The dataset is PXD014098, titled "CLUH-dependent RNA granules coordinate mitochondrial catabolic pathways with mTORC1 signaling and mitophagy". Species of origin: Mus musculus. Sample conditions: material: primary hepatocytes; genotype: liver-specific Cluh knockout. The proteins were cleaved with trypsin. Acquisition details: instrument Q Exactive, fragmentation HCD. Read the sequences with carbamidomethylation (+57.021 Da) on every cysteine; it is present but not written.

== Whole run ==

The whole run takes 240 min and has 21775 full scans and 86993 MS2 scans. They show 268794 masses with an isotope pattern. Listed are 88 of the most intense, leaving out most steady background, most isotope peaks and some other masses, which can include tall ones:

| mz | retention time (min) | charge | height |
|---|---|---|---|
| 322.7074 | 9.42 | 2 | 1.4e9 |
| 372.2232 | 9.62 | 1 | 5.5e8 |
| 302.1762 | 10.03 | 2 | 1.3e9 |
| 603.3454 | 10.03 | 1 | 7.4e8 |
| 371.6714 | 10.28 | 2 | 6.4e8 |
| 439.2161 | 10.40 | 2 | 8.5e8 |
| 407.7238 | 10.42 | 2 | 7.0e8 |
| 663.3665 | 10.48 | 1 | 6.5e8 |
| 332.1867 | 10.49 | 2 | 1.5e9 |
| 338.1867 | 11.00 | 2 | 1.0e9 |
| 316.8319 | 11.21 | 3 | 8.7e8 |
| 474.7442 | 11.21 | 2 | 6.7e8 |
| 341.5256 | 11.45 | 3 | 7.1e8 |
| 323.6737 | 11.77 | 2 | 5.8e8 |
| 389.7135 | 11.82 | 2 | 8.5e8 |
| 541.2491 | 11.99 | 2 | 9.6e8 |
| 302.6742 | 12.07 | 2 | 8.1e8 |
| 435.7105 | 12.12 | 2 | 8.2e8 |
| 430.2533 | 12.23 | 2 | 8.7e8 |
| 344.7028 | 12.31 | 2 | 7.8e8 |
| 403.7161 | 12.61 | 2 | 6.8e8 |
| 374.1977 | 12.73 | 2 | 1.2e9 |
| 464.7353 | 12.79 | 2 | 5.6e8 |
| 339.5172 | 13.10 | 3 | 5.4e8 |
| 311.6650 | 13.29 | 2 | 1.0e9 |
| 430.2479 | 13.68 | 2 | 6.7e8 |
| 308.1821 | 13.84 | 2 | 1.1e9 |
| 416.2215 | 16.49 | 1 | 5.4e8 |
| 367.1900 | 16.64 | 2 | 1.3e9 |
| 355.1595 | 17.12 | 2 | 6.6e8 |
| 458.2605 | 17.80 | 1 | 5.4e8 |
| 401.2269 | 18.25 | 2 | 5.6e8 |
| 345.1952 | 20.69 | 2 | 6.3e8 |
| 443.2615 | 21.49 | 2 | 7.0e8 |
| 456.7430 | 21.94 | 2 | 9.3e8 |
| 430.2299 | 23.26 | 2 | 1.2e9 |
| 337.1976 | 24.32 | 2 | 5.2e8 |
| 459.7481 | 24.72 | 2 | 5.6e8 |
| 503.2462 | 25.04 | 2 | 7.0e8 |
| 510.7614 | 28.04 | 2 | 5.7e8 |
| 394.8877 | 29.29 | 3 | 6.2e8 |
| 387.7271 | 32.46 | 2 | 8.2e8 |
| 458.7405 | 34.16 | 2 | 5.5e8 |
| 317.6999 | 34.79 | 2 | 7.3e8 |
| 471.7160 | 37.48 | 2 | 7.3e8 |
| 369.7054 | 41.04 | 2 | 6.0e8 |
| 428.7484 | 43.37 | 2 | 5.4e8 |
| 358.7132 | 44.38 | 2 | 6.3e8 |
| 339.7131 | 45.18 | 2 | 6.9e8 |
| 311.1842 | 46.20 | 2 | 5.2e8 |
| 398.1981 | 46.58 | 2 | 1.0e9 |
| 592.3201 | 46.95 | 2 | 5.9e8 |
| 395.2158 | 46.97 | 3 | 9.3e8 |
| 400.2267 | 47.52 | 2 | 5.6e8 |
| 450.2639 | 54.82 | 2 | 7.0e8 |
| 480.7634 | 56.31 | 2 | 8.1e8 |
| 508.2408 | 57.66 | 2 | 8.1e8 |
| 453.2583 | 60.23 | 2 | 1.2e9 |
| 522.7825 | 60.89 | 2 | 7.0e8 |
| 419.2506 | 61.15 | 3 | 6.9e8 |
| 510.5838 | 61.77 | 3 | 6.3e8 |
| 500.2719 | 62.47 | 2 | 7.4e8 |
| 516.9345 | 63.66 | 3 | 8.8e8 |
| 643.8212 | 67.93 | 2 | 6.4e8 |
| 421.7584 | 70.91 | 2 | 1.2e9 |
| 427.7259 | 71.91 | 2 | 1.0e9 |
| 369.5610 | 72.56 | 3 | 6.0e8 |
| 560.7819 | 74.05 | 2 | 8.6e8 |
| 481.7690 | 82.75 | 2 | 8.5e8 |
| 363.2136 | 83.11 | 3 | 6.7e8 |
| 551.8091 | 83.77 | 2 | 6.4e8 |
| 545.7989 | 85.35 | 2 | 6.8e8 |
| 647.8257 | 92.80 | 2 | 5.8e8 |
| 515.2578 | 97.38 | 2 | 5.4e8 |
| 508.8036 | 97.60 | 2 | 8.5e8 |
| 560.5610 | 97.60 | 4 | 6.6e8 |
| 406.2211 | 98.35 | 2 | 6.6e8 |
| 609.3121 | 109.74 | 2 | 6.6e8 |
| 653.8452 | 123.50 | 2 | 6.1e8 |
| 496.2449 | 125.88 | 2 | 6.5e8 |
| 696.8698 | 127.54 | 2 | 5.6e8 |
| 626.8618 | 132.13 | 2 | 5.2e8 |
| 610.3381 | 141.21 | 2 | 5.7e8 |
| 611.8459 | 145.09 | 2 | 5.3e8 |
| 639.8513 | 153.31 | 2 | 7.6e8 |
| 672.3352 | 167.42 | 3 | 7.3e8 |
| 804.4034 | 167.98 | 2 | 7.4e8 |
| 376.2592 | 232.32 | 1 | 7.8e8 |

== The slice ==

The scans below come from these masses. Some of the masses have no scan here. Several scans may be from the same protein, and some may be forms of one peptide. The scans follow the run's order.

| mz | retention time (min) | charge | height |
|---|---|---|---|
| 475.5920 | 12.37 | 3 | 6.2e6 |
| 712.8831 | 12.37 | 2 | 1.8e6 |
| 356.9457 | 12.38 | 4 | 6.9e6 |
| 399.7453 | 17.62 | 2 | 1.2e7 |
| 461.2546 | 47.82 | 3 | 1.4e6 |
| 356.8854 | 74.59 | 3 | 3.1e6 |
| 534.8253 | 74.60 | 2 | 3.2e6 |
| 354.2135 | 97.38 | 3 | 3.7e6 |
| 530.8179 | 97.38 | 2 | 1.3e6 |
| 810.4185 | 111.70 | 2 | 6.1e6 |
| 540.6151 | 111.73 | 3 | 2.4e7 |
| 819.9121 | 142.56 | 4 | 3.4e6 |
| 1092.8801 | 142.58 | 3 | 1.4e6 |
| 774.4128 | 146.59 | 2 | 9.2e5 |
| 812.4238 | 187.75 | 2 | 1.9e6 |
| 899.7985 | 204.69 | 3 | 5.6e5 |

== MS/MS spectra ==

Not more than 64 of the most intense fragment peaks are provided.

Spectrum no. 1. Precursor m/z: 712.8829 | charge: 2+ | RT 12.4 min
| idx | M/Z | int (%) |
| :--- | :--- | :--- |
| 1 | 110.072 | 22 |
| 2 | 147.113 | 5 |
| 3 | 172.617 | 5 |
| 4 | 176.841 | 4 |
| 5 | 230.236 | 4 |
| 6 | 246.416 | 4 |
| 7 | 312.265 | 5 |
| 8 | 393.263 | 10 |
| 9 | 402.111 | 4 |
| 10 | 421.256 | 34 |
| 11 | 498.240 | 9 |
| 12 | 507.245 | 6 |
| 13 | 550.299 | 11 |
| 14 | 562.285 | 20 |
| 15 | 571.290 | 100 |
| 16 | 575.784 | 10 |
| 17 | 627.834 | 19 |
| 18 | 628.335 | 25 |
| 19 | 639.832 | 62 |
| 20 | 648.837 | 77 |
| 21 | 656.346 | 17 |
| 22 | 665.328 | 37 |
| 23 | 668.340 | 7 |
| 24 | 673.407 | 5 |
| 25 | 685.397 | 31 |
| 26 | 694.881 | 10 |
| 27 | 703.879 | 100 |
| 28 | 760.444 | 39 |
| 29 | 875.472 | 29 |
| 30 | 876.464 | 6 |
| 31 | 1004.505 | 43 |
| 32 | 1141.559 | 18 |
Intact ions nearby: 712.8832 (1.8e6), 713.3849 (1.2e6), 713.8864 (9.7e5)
Labelled peaks:
147.113: y1+ +K
673.407: y5+
760.444: y6+ +S
875.472: y7+ +D
1004.505: y8+ +E
571.290: y9++ +H
627.834: y10++ +I
656.346: y11++ +G
421.256: b4+
550.299: b5+ +E
665.328: b6+ +D
575.784: b10++
639.832: b11++ +K
562.285: y9-H2O++
393.263: a4+
703.879: parent-H2O++
110.072: immonium H
628.335: y10++ isotope
Peptide: LGIHEDSQNRKK
Confidence: firm
Other possibilities: none
Protein: Heat shock protein HSP 90-alpha (Hsp90aa1, P07901)

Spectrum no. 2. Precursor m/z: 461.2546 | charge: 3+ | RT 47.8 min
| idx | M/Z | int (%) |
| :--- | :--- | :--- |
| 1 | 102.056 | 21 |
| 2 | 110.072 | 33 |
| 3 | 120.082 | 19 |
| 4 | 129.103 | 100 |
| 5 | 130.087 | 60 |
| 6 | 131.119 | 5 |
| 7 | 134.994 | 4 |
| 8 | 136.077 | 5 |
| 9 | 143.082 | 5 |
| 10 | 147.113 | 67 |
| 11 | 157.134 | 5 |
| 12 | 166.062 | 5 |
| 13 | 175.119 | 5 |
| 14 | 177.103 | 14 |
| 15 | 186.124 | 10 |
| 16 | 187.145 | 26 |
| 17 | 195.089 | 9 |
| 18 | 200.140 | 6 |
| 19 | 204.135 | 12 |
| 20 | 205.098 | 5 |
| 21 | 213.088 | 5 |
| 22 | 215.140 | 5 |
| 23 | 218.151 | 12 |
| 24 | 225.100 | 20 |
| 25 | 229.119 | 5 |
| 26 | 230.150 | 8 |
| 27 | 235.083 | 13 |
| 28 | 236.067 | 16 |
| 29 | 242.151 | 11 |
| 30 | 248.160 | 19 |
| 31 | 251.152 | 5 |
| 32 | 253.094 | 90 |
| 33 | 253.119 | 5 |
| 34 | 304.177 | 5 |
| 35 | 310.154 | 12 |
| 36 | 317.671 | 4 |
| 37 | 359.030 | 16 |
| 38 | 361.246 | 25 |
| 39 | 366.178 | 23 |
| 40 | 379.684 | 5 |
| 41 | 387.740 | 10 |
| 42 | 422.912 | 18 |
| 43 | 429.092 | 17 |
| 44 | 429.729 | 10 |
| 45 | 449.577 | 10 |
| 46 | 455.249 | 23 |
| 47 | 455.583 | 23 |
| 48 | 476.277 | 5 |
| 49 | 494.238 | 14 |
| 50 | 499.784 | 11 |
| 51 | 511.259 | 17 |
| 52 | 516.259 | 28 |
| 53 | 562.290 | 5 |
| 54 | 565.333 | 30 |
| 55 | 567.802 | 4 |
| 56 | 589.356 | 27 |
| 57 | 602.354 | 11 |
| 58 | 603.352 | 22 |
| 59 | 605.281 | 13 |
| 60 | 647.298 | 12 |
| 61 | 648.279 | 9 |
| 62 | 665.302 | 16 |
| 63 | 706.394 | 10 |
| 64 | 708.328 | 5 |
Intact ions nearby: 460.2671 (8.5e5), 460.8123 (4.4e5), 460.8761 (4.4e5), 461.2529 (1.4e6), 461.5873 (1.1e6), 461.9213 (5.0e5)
Labelled peaks:
147.113: y1+ +K
248.160: y2+ +T
361.246: y3+ +L
476.277: y4+ +D
589.356: y5+ +L
387.740: y7++ +GK
565.333: y10++ +LQN
422.912: y11+++ +H
253.094: b2+ +DH
366.178: b3+ +L
494.238: b4+ +Q
665.302: b6+ +NG
511.259: b9++ +KLD
567.802: b10++ +L
129.103: y1-H2O+
130.087: y1-NH3+
230.150: y2-H2O+
499.784: y9-H2O++
235.083: b2-H2O+
647.298: b6-H2O+
648.279: b6-NH3+
225.100: a2+
455.249: parent-H2O+++
455.583: parent-NH3+++
186.124: internal GK
187.145: internal LT-CO
215.140: internal LT
229.119: internal LD
242.151: internal LQ
251.152: internal HL
110.072: immonium H
Peptide: DHLQNGKLDLTK
Confidence: firm
Other possibilities: none
Protein: Nucleolar RNA helicase 2 (Ddx21, Q9JIK5)

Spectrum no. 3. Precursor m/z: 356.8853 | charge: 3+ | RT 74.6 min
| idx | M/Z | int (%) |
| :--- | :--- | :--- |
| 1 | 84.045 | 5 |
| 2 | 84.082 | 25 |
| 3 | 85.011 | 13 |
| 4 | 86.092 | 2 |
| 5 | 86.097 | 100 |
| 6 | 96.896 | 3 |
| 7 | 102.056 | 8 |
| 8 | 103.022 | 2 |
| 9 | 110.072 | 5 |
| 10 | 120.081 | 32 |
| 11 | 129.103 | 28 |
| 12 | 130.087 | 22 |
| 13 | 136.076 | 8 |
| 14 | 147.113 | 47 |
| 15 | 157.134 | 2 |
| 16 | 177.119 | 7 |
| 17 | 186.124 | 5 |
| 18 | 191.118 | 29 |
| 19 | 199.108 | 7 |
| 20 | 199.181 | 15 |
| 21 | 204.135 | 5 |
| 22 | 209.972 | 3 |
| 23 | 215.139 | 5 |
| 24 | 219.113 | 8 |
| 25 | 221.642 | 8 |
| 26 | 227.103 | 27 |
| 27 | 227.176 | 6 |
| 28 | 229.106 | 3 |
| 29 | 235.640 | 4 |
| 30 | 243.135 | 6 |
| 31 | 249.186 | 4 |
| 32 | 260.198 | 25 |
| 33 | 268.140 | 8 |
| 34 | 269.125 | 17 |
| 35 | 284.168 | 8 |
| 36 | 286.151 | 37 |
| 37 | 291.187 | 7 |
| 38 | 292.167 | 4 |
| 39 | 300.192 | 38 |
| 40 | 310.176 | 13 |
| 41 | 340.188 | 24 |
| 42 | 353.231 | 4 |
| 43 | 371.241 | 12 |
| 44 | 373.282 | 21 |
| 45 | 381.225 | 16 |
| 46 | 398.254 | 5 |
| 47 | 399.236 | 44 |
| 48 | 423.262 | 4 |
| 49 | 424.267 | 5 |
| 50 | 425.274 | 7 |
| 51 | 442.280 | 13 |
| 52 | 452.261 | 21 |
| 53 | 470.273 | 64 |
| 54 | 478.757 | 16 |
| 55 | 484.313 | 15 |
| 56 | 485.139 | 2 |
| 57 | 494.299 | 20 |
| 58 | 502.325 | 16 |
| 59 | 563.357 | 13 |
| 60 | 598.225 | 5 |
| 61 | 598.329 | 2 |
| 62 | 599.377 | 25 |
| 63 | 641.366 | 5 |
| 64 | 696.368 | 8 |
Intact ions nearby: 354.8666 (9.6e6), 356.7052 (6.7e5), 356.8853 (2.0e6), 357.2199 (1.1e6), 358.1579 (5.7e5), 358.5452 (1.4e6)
Labelled peaks:
147.113: y1+ +K
260.198: y2+ +L
373.282: y3+ +I
502.325: y4+ +E
599.377: y5+ +P
300.192: y5++
286.151: b2+ +ER
399.236: b3+ +I
470.273: b4+ +A
235.640: b4++
284.168: b5++ +P
696.368: b6+ +E
129.103: y1-H2O+
130.087: y1-NH3+
484.313: y4-H2O+
291.187: y5-H2O++
268.140: b2-H2O+
269.125: b2-NH3+
381.225: b3-H2O+
191.118: b3-H2O++
452.261: b4-H2O+
102.056: a1+
371.241: a3+
442.280: a4+
199.108: internal PE-CO
199.181: internal IL-CO
215.139: internal EI-CO
227.103: internal PE
227.176: internal IL
243.135: internal EI
340.188: internal PEI
84.045: immonium E-H2O
84.082: immonium K-NH3
86.097: immonium L/I
Peptide: ERIAPEILK
Confidence: firm
Other possibilities: none
Protein: Bisphosphoglycerate mutase (Bpgm, P15327)

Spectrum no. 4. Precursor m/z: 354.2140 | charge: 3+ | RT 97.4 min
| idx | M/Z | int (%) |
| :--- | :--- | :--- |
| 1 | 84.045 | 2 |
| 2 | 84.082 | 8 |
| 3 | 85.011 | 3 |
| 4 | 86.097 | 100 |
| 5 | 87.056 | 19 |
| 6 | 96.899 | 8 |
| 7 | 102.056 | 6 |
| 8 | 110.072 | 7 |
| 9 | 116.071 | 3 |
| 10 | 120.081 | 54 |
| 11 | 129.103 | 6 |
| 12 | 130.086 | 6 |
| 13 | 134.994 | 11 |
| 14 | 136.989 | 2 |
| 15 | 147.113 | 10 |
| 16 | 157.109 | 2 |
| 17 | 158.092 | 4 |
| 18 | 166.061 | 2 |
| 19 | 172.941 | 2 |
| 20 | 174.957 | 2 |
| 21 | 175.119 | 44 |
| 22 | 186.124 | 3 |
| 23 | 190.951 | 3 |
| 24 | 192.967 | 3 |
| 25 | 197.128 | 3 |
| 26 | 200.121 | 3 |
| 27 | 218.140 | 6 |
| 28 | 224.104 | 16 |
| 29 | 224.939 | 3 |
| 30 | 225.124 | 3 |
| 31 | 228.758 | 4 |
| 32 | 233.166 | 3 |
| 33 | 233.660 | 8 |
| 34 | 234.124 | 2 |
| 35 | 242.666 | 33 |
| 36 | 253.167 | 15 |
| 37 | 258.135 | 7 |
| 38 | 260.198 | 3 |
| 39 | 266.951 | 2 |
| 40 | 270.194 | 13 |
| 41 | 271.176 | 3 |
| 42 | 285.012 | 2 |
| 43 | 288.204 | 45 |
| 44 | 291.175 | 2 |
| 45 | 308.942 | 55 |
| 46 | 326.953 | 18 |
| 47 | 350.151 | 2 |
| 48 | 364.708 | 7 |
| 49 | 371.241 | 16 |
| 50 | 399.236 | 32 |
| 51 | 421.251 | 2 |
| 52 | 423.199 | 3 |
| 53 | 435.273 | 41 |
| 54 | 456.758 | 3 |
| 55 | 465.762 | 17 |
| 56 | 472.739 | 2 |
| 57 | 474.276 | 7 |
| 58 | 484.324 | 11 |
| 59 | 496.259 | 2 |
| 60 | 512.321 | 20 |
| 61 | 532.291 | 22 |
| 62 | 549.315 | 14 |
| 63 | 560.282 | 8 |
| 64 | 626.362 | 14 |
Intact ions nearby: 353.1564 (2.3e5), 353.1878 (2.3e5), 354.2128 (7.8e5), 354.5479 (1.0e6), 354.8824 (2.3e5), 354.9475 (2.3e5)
Labelled peaks:
175.119: y1+ +R
288.204: y2+ +L
435.273: y3+ +F
218.140: y3++
549.315: y4+ +N
474.276: y7++ +REL
270.194: b2+ +LR
399.236: b3+ +E
200.121: b3++
512.321: b4+ +L
626.362: b5+ +N
157.109: y1-H2O+
158.092: y1-NH3+
271.176: y2-NH3+
532.291: y4-NH3+
465.762: y7-NH3++
253.167: b2-NH3+
371.241: a3+
484.324: a4+
84.045: immonium E-H2O
86.097: immonium L/I
87.056: immonium N
102.056: immonium E
120.081: immonium F
Peptide: LRELNFLR
Confidence: firm
Other possibilities: none
Protein: Peroxisomal acyl-coenzyme A oxidase 3 (Acox3, Q9EPL9)

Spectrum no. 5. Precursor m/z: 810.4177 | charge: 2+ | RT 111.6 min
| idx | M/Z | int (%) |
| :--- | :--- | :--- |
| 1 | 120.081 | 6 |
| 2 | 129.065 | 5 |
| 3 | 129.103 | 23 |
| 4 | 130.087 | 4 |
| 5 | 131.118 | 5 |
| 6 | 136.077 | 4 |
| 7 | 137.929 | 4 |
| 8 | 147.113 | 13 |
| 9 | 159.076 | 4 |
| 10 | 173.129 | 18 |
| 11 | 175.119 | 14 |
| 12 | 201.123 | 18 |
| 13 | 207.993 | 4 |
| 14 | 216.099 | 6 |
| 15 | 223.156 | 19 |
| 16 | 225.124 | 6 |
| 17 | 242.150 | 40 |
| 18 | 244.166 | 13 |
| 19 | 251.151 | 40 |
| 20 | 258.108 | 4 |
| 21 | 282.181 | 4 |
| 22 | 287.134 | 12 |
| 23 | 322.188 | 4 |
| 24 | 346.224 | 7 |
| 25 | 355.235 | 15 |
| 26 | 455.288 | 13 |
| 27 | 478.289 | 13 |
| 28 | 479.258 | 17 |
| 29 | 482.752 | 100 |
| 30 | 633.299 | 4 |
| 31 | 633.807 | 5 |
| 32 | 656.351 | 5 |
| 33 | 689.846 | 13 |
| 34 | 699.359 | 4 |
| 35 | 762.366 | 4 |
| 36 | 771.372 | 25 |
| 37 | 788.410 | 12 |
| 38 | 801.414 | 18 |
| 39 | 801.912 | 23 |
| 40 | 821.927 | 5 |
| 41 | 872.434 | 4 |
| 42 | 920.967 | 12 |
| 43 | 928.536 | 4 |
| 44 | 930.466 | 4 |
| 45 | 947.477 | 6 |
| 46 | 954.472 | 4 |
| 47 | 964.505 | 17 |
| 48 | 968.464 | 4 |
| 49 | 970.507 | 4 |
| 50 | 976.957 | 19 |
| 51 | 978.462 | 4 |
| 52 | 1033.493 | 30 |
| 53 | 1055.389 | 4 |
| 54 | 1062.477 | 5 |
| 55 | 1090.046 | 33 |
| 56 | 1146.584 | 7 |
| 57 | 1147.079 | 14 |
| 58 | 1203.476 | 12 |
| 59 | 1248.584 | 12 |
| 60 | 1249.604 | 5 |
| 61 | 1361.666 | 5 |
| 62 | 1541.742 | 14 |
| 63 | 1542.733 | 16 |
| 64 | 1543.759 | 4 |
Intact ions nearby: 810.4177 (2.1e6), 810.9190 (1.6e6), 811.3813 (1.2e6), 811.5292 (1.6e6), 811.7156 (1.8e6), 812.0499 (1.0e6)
Labelled peaks:
175.119: y1+ +R
322.188: y2+ +F
478.289: y3+ +R
964.505: y8+
482.752: y8++
633.299: y10++ +WD
689.846: y11++ +I
242.150: b2+ +LQ
355.235: b3+ +I
947.477: y8-NH3+
1248.584: y10-NH3+
1361.666: y11-NH3+
225.124: b2-NH3+
801.414: parent-H2O++
801.912: parent-NH3++
120.081: immonium F
633.807: y10++ isotope
Peptide: LQIWDTAGQERFR
Confidence: fair
Other possibilities: LQLWDTAGQERFR (speculative)
I/L variants: identical fragment masses.
Protein: Ras-related protein Rab-1A (Rab1a, P62821) (or a close relative)

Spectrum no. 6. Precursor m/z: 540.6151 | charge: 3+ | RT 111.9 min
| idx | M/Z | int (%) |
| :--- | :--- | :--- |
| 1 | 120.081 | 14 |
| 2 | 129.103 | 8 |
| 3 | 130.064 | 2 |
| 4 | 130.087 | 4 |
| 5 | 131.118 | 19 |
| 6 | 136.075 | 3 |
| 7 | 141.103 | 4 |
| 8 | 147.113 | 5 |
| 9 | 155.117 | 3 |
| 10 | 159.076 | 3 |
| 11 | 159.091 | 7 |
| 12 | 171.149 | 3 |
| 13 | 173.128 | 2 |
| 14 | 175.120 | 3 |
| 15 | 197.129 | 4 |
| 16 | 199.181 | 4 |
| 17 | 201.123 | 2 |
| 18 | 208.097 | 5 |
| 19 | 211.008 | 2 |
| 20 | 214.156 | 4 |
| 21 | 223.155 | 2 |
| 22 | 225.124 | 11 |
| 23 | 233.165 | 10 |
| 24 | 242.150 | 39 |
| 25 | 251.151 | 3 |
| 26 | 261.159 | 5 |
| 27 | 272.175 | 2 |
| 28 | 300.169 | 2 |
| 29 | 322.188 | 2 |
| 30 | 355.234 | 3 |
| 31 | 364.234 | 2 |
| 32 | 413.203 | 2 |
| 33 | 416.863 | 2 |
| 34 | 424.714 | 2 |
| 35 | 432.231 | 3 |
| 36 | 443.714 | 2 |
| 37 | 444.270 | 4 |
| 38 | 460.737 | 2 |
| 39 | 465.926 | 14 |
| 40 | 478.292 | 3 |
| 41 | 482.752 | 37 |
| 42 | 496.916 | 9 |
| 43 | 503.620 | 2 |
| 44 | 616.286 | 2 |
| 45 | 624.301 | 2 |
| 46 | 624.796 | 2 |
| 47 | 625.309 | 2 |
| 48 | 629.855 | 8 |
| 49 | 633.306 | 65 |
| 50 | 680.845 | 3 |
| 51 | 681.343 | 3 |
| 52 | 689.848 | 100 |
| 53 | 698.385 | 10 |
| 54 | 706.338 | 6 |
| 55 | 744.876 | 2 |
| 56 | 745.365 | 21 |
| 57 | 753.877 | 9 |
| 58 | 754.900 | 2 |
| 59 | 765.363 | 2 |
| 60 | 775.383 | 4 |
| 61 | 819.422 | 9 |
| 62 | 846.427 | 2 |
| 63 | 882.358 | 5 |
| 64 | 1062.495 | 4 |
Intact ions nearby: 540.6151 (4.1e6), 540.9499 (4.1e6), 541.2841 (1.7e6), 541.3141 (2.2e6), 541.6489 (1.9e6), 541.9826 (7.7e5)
Labelled peaks:
175.120: y1+ +R
322.188: y2+ +F
478.292: y3+ +R
432.231: y7++
482.752: y8++ +T
633.306: y10++ +WD
689.848: y11++ +I
753.877: y12++ +Q
242.150: b2+ +LQ
355.234: b3+ +I
775.383: y6-NH3+
846.427: y7-NH3+
1062.495: y9-NH3+
624.301: y10-H2O++
624.796: y10-NH3++
680.845: y11-H2O++
744.876: y12-H2O++
745.365: y12-NH3++
225.124: b2-NH3+
214.156: a2+
272.175: internal IW-CO
300.169: internal IW
120.081: immonium F
159.091: immonium W
681.343: y11-H2O++ isotope
Peptide: LQIWDTAGQERFR
Confidence: fair
Other possibilities: LQLWDTAGQERFR (speculative)
I/L variants: identical fragment masses.
Protein: Ras-related protein Rab-1A (Rab1a, P62821) (or a close relative)

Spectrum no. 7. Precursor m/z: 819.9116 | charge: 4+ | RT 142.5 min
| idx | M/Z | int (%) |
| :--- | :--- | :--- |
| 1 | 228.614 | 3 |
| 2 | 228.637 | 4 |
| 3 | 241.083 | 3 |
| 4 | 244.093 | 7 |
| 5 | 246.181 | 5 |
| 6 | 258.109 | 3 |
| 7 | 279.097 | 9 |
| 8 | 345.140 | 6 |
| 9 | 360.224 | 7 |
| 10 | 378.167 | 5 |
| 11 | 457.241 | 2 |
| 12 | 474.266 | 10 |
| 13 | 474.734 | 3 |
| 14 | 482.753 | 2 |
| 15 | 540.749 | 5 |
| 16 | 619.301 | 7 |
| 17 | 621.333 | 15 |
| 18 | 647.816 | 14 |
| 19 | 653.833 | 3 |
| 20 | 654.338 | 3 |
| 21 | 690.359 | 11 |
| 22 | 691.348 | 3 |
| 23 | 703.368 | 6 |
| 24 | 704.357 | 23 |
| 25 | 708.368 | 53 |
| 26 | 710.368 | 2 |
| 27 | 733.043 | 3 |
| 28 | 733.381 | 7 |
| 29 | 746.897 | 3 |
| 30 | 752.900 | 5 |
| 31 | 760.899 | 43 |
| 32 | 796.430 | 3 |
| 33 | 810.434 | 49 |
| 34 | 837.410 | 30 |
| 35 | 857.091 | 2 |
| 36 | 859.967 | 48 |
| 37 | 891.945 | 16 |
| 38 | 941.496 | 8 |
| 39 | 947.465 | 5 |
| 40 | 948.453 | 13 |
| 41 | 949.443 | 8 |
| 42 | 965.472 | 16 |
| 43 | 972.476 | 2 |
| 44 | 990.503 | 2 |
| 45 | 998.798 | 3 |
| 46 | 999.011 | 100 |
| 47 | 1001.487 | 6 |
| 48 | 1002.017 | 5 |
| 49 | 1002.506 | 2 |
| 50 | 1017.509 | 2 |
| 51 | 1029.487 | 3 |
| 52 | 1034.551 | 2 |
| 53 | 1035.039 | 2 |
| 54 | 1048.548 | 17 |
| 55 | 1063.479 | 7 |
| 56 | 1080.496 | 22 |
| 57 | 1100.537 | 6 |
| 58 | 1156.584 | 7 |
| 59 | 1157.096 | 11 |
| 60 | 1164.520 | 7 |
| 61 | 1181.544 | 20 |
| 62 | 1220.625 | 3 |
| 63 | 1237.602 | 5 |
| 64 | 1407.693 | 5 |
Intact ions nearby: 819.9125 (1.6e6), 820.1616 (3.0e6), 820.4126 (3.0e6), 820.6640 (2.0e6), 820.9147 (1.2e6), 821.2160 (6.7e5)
Labelled peaks:
246.181: y2+ +VK
360.224: y3+ +N
474.266: y4+ +N
621.333: y5+ +F
708.368: y6+ +S
837.410: y7+ +E
965.472: y8+ +Q
1080.496: y9+ +D
540.749: y9++
1181.544: y10+ +T
972.476: b8+
1029.487: b9+ +G
1100.537: b10+ +A
1237.602: b11+ +H
619.301: b11++
647.816: b12++ +G
1407.693: b13+ +I
704.357: b13++
760.899: b14++ +I
810.434: b15++ +V
859.967: b16++ +V
941.496: b17++ +Y
999.011: b18++ +D
1048.548: b19++ +V
733.043: b20+++ +T
1156.584: b21++ +D
1220.625: b22++ +Q
857.091: b23+++ +E
457.241: y4-NH3+
690.359: y6-H2O+
691.348: y6-NH3+
947.465: y8-H2O+
948.453: y8-NH3+
474.734: y8-NH3++
1063.479: y9-NH3+
1164.520: y10-NH3+
990.503: b18-NH3++
244.093: internal DQ
258.109: internal QE
279.097: internal YD
345.140: internal TDQ
378.167: internal VYD
1157.096: b21++ isotope
Peptide: TITSSYYRGAHGIIVVYDVTDQESFNNVK
Confidence: firm
Other possibilities: none
Protein: Ras-related protein Rab-1A (Rab1a, P62821)

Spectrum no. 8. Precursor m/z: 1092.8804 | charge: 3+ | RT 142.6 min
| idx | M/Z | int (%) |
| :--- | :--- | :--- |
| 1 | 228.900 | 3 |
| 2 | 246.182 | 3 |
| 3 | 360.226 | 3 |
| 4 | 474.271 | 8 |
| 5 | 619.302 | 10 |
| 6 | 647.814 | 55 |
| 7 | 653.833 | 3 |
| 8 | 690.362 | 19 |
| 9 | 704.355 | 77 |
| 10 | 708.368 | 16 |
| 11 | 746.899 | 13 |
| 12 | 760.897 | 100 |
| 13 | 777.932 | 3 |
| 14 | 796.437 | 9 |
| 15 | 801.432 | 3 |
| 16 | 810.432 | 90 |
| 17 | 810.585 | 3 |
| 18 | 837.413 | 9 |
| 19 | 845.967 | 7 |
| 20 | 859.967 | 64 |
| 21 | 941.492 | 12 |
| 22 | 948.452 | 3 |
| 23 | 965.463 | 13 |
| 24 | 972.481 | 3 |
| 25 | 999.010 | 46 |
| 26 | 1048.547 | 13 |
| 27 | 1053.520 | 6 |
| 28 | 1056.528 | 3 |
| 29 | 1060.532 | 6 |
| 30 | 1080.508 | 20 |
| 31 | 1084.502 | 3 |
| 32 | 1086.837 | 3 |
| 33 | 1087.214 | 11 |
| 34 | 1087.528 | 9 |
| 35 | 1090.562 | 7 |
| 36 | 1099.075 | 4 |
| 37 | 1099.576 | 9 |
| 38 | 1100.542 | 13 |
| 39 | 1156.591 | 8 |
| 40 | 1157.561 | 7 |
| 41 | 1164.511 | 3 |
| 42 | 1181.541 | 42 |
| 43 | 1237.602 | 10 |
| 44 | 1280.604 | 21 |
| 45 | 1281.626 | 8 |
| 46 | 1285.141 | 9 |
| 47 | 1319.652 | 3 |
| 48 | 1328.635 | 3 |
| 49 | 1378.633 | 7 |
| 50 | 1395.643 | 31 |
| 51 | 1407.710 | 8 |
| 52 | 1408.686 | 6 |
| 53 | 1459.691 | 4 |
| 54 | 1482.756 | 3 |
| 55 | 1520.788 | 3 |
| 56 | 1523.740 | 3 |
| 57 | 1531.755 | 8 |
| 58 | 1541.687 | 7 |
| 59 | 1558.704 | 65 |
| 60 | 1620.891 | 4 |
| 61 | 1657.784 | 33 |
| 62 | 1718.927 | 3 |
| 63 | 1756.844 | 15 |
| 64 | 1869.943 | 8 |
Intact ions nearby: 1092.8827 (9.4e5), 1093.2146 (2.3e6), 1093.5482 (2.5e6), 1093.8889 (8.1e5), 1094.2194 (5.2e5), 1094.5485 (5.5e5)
Same neutral mass as scan 7, at another charge and at about the same time. Shared peaks include scan 7's y2+, y3+, y4+, y6+, y7+, y8+, y9+ and y10+.
Labelled peaks:
246.182: y2+ +VK
360.226: y3+ +N
474.271: y4+ +N
708.368: y6+ +SF
837.413: y7+ +E
965.463: y8+ +Q
1080.508: y9+ +D
1181.541: y10+ +T
1280.604: y11+ +V
1395.643: y12+ +D
1558.704: y13+ +Y
1657.784: y14+ +V
1756.844: y15+ +V
1869.943: y16+ +I
1531.755: y27++
972.481: b8+
1100.542: b10+ +GA
1237.602: b11+ +H
619.302: b11++
647.814: b12++ +G
1407.710: b13+ +I
704.355: b13++
1520.788: b14+ +I
760.897: b14++
810.432: b15++ +V
1718.927: b16+ +V
859.967: b16++
941.492: b17++ +Y
999.010: b18++ +D
1048.547: b19++ +V
1099.075: b20++ +T
1156.591: b21++ +D
1285.141: b23++ +QE
1328.635: b24++ +S
690.362: y6-H2O+
948.452: y8-NH3+
1164.511: y10-NH3+
1378.633: y12-NH3+
1541.687: y13-NH3+
801.432: b15-H2O++
1090.562: b20-NH3++
1319.652: b24-H2O++
1087.214: parent-NH3+++
Peptide: TITSSYYRGAHGIIVVYDVTDQESFNNVK
Confidence: firm
Other possibilities: none
Protein: Ras-related protein Rab-1A (Rab1a, P62821)

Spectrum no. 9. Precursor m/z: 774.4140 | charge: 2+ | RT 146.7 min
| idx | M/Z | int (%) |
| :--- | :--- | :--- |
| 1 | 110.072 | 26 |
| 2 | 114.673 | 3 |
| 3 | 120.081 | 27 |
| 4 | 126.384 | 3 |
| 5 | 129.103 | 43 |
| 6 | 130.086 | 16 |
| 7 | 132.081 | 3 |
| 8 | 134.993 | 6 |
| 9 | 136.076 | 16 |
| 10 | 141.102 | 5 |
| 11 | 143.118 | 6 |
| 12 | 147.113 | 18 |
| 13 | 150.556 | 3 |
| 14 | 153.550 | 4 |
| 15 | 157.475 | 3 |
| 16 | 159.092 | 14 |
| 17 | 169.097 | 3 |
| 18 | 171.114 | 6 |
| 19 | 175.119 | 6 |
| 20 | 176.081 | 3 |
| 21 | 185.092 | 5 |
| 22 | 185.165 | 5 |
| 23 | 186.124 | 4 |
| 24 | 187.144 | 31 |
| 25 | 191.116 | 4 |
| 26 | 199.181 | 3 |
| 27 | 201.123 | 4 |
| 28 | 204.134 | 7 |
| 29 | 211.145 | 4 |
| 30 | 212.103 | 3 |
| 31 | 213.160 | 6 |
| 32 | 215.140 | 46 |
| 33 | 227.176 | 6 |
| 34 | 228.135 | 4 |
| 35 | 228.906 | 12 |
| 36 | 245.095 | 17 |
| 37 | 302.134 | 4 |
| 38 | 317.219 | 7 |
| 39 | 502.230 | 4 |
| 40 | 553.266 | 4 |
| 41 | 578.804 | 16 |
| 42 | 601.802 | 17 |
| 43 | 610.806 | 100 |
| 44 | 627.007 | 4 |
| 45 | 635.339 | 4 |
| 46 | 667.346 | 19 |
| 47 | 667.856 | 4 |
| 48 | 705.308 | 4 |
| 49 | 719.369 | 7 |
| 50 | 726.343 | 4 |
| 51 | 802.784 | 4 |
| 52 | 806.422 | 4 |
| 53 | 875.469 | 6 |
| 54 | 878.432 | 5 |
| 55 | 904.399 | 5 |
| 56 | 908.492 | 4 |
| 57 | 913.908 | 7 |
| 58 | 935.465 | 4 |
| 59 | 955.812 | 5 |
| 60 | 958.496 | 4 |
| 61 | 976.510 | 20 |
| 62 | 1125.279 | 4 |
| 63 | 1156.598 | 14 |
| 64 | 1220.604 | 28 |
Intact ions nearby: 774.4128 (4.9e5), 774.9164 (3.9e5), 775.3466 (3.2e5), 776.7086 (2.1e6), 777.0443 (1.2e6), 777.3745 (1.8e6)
Labelled peaks:
147.113: y1+ +K
204.134: y2+ +G
317.219: y3+ +I
719.369: y7+
875.469: y9+ +GV
976.510: y10+ +T
1220.604: y12+ +PM[Oxidation]
610.806: y12++
667.346: y13++ +L
215.140: b2+ +TL
129.103: y1-H2O+
130.086: y1-NH3+
186.124: y2-H2O+
958.496: y10-H2O+
1156.598: y12-CH4SO+
578.804: y12-CH4SO++
601.802: y12-H2O++
187.144: a2+
143.118: internal IG-CO
171.114: internal IG
199.181: internal LL-CO
211.145: internal LP
227.176: internal LL
245.095: internal PM[Oxidation]
502.230: internal PM[Oxidation]TGV
Peptide: TLLPM[Oxidation]TGVMVGDIGK
Confidence: firm
Other possibilities: none
Protein: Peroxisomal acyl-coenzyme A oxidase 3 (Acox3, Q9EPL9)

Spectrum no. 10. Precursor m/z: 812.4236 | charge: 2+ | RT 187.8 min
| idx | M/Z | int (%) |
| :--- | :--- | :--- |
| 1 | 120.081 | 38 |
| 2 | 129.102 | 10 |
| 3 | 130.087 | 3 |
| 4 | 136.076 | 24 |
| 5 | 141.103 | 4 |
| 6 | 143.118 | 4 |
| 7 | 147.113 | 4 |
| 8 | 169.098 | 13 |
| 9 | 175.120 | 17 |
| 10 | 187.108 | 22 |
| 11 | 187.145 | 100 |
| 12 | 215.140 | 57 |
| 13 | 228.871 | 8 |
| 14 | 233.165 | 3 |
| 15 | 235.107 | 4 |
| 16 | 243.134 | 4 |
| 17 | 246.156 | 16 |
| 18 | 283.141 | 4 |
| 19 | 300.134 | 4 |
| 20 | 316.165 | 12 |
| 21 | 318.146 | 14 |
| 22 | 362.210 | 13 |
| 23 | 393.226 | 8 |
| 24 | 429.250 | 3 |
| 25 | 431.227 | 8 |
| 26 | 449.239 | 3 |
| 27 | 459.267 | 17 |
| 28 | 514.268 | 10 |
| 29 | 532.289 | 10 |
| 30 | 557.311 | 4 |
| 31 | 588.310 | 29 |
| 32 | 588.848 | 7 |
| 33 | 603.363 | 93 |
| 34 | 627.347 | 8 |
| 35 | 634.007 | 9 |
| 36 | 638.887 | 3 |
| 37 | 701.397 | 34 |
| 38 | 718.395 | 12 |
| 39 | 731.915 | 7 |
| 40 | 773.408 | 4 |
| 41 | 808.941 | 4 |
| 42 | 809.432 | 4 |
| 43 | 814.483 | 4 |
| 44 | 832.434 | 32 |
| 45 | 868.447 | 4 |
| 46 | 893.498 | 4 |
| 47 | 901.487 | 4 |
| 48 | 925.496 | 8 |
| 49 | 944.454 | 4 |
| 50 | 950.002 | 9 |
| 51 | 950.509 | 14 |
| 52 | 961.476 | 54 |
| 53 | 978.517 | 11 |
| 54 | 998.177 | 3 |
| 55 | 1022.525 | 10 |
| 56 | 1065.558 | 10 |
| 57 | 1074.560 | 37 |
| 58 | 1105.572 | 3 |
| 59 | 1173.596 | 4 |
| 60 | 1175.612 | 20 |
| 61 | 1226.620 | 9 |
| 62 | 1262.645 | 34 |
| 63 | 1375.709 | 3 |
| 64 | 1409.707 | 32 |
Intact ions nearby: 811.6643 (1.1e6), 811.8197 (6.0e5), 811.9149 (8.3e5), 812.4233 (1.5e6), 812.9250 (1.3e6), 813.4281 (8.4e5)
Labelled peaks:
175.120: y1+ +R
246.156: y2+ +A
393.226: y3+ +F
603.363: y5+ +PL
718.395: y6+ +D
832.434: y7+ +N
961.476: y8+ +E
1074.560: y9+ +L
1175.612: y10+ +T
588.310: y10++
1262.645: y11+ +S
1409.707: y12+ +F
215.140: b2+ +TI
362.210: b3+ +F
449.239: b4+ +S
944.454: y8-NH3+
431.227: b4-H2O+
187.145: a2+
235.107: internal FS
243.134: internal LE
429.250: internal PLFA
120.081: immonium F
Peptide: TIFSTLENDPLFAR
Confidence: firm
Other possibilities: none
Protein: Peroxisomal acyl-coenzyme A oxidase 3 (Acox3, Q9EPL9)

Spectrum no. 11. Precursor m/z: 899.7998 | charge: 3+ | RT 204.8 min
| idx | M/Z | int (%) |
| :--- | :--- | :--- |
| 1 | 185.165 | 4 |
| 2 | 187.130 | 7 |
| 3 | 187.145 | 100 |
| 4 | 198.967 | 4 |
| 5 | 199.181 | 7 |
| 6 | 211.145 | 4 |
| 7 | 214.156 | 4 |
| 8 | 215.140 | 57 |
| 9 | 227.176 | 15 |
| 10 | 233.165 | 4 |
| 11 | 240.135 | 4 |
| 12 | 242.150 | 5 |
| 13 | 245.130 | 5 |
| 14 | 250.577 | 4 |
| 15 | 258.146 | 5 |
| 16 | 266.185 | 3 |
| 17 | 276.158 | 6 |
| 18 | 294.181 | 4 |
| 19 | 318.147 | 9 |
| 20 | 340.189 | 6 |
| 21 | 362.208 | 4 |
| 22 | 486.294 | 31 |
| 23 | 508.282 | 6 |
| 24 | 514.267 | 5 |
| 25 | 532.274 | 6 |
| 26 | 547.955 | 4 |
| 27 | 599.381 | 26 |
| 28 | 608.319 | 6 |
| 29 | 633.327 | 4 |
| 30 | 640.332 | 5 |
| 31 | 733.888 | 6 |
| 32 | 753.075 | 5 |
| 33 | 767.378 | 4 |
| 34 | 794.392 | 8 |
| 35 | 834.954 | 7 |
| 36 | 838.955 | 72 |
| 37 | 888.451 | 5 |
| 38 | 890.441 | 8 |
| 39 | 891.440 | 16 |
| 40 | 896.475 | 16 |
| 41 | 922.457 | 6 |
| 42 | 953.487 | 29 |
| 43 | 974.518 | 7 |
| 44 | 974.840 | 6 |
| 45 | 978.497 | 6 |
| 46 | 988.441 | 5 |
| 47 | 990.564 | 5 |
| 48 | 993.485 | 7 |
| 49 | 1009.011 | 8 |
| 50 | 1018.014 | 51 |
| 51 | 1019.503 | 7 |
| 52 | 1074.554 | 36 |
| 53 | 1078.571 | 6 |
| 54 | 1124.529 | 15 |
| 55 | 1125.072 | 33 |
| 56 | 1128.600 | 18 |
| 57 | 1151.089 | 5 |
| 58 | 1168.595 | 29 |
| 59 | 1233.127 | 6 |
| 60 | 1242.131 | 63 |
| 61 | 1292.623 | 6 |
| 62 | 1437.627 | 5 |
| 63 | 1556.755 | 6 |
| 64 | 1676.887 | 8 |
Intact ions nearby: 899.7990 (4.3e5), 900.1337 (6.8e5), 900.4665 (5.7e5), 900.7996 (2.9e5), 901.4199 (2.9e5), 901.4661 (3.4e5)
Compared with scan 10, this peptide measures about 1073.54 Da heavier. The peaks in common include that scan's b2+ and b3+. Moved by the same mass, divided by the ion's charge: scan 10's y10++ to 1125.072 (y20++ here).
Labelled peaks:
276.158: y2+ +EK
486.294: y4+ +PL
599.381: y5+ +L
733.888: y13++
838.955: y15++ +PL
896.475: y16++ +D
953.487: y17++ +N
1018.014: y18++ +E
1074.554: y19++ +L
1125.072: y20++ +T
1168.595: y21++ +S
1242.131: y22++ +F
215.140: b2+ +TI
362.208: b3+ +F
258.146: y2-H2O+
1009.011: y18-H2O++
1233.127: y22-H2O++
532.274: b5-H2O+
888.451: b8-H2O+
187.145: a2+
211.145: internal PL
340.189: internal PLE
Peptide: TIFSTLENDPLFARSYGADLPLEK
Confidence: firm
Other possibilities: none
Protein: Peroxisomal acyl-coenzyme A oxidase 3 (Acox3, Q9EPL9)

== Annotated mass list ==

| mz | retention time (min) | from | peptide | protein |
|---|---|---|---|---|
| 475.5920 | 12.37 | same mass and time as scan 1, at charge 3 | LGIHEDSQNRKK | Hsp90aa1 |
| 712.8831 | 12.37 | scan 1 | LGIHEDSQNRKK | Hsp90aa1 |
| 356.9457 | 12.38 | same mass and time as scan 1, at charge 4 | LGIHEDSQNRKK | Hsp90aa1 |
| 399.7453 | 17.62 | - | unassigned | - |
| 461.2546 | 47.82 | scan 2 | DHLQNGKLDLTK | Ddx21 |
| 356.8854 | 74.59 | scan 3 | ERIAPEILK | Bpgm |
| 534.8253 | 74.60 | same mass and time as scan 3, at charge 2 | ERIAPEILK | Bpgm |
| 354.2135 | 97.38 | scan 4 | LRELNFLR | Acox3 |
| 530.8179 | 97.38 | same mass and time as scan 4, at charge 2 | LRELNFLR | Acox3 |
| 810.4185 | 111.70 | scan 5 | LQIWDTAGQERFR (I or L uncertain) | Rab1a (or a close relative) |
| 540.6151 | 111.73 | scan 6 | LQIWDTAGQERFR (I or L uncertain) | Rab1a (or a close relative) |
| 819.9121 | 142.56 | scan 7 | TITSSYYRGAHGIIVVYDVTDQESFNNVK | Rab1a |
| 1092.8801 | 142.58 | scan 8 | TITSSYYRGAHGIIVVYDVTDQESFNNVK | Rab1a |
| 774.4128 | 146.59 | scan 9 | TLLPM[Oxidation]TGVMVGDIGK | Acox3 |
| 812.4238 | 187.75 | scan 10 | TIFSTLENDPLFAR | Acox3 |
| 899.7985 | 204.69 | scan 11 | TIFSTLENDPLFARSYGADLPLEK | Acox3 |

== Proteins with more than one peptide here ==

- Scans 4, 9, 10 and 11: 4 peptides of Peroxisomal acyl-coenzyme A oxidase 3 (Acox3, Q9EPL9). These scans cover residues 50-81 and 235-249 of its 700 residues.
- Scans 5, 6, 7 and 8: 2 peptides of Ras-related protein Rab-1A (Rab1a, P62821). These scans cover residues 62-103 of its 205 residues. 1 of the peptides could also come from a close relative.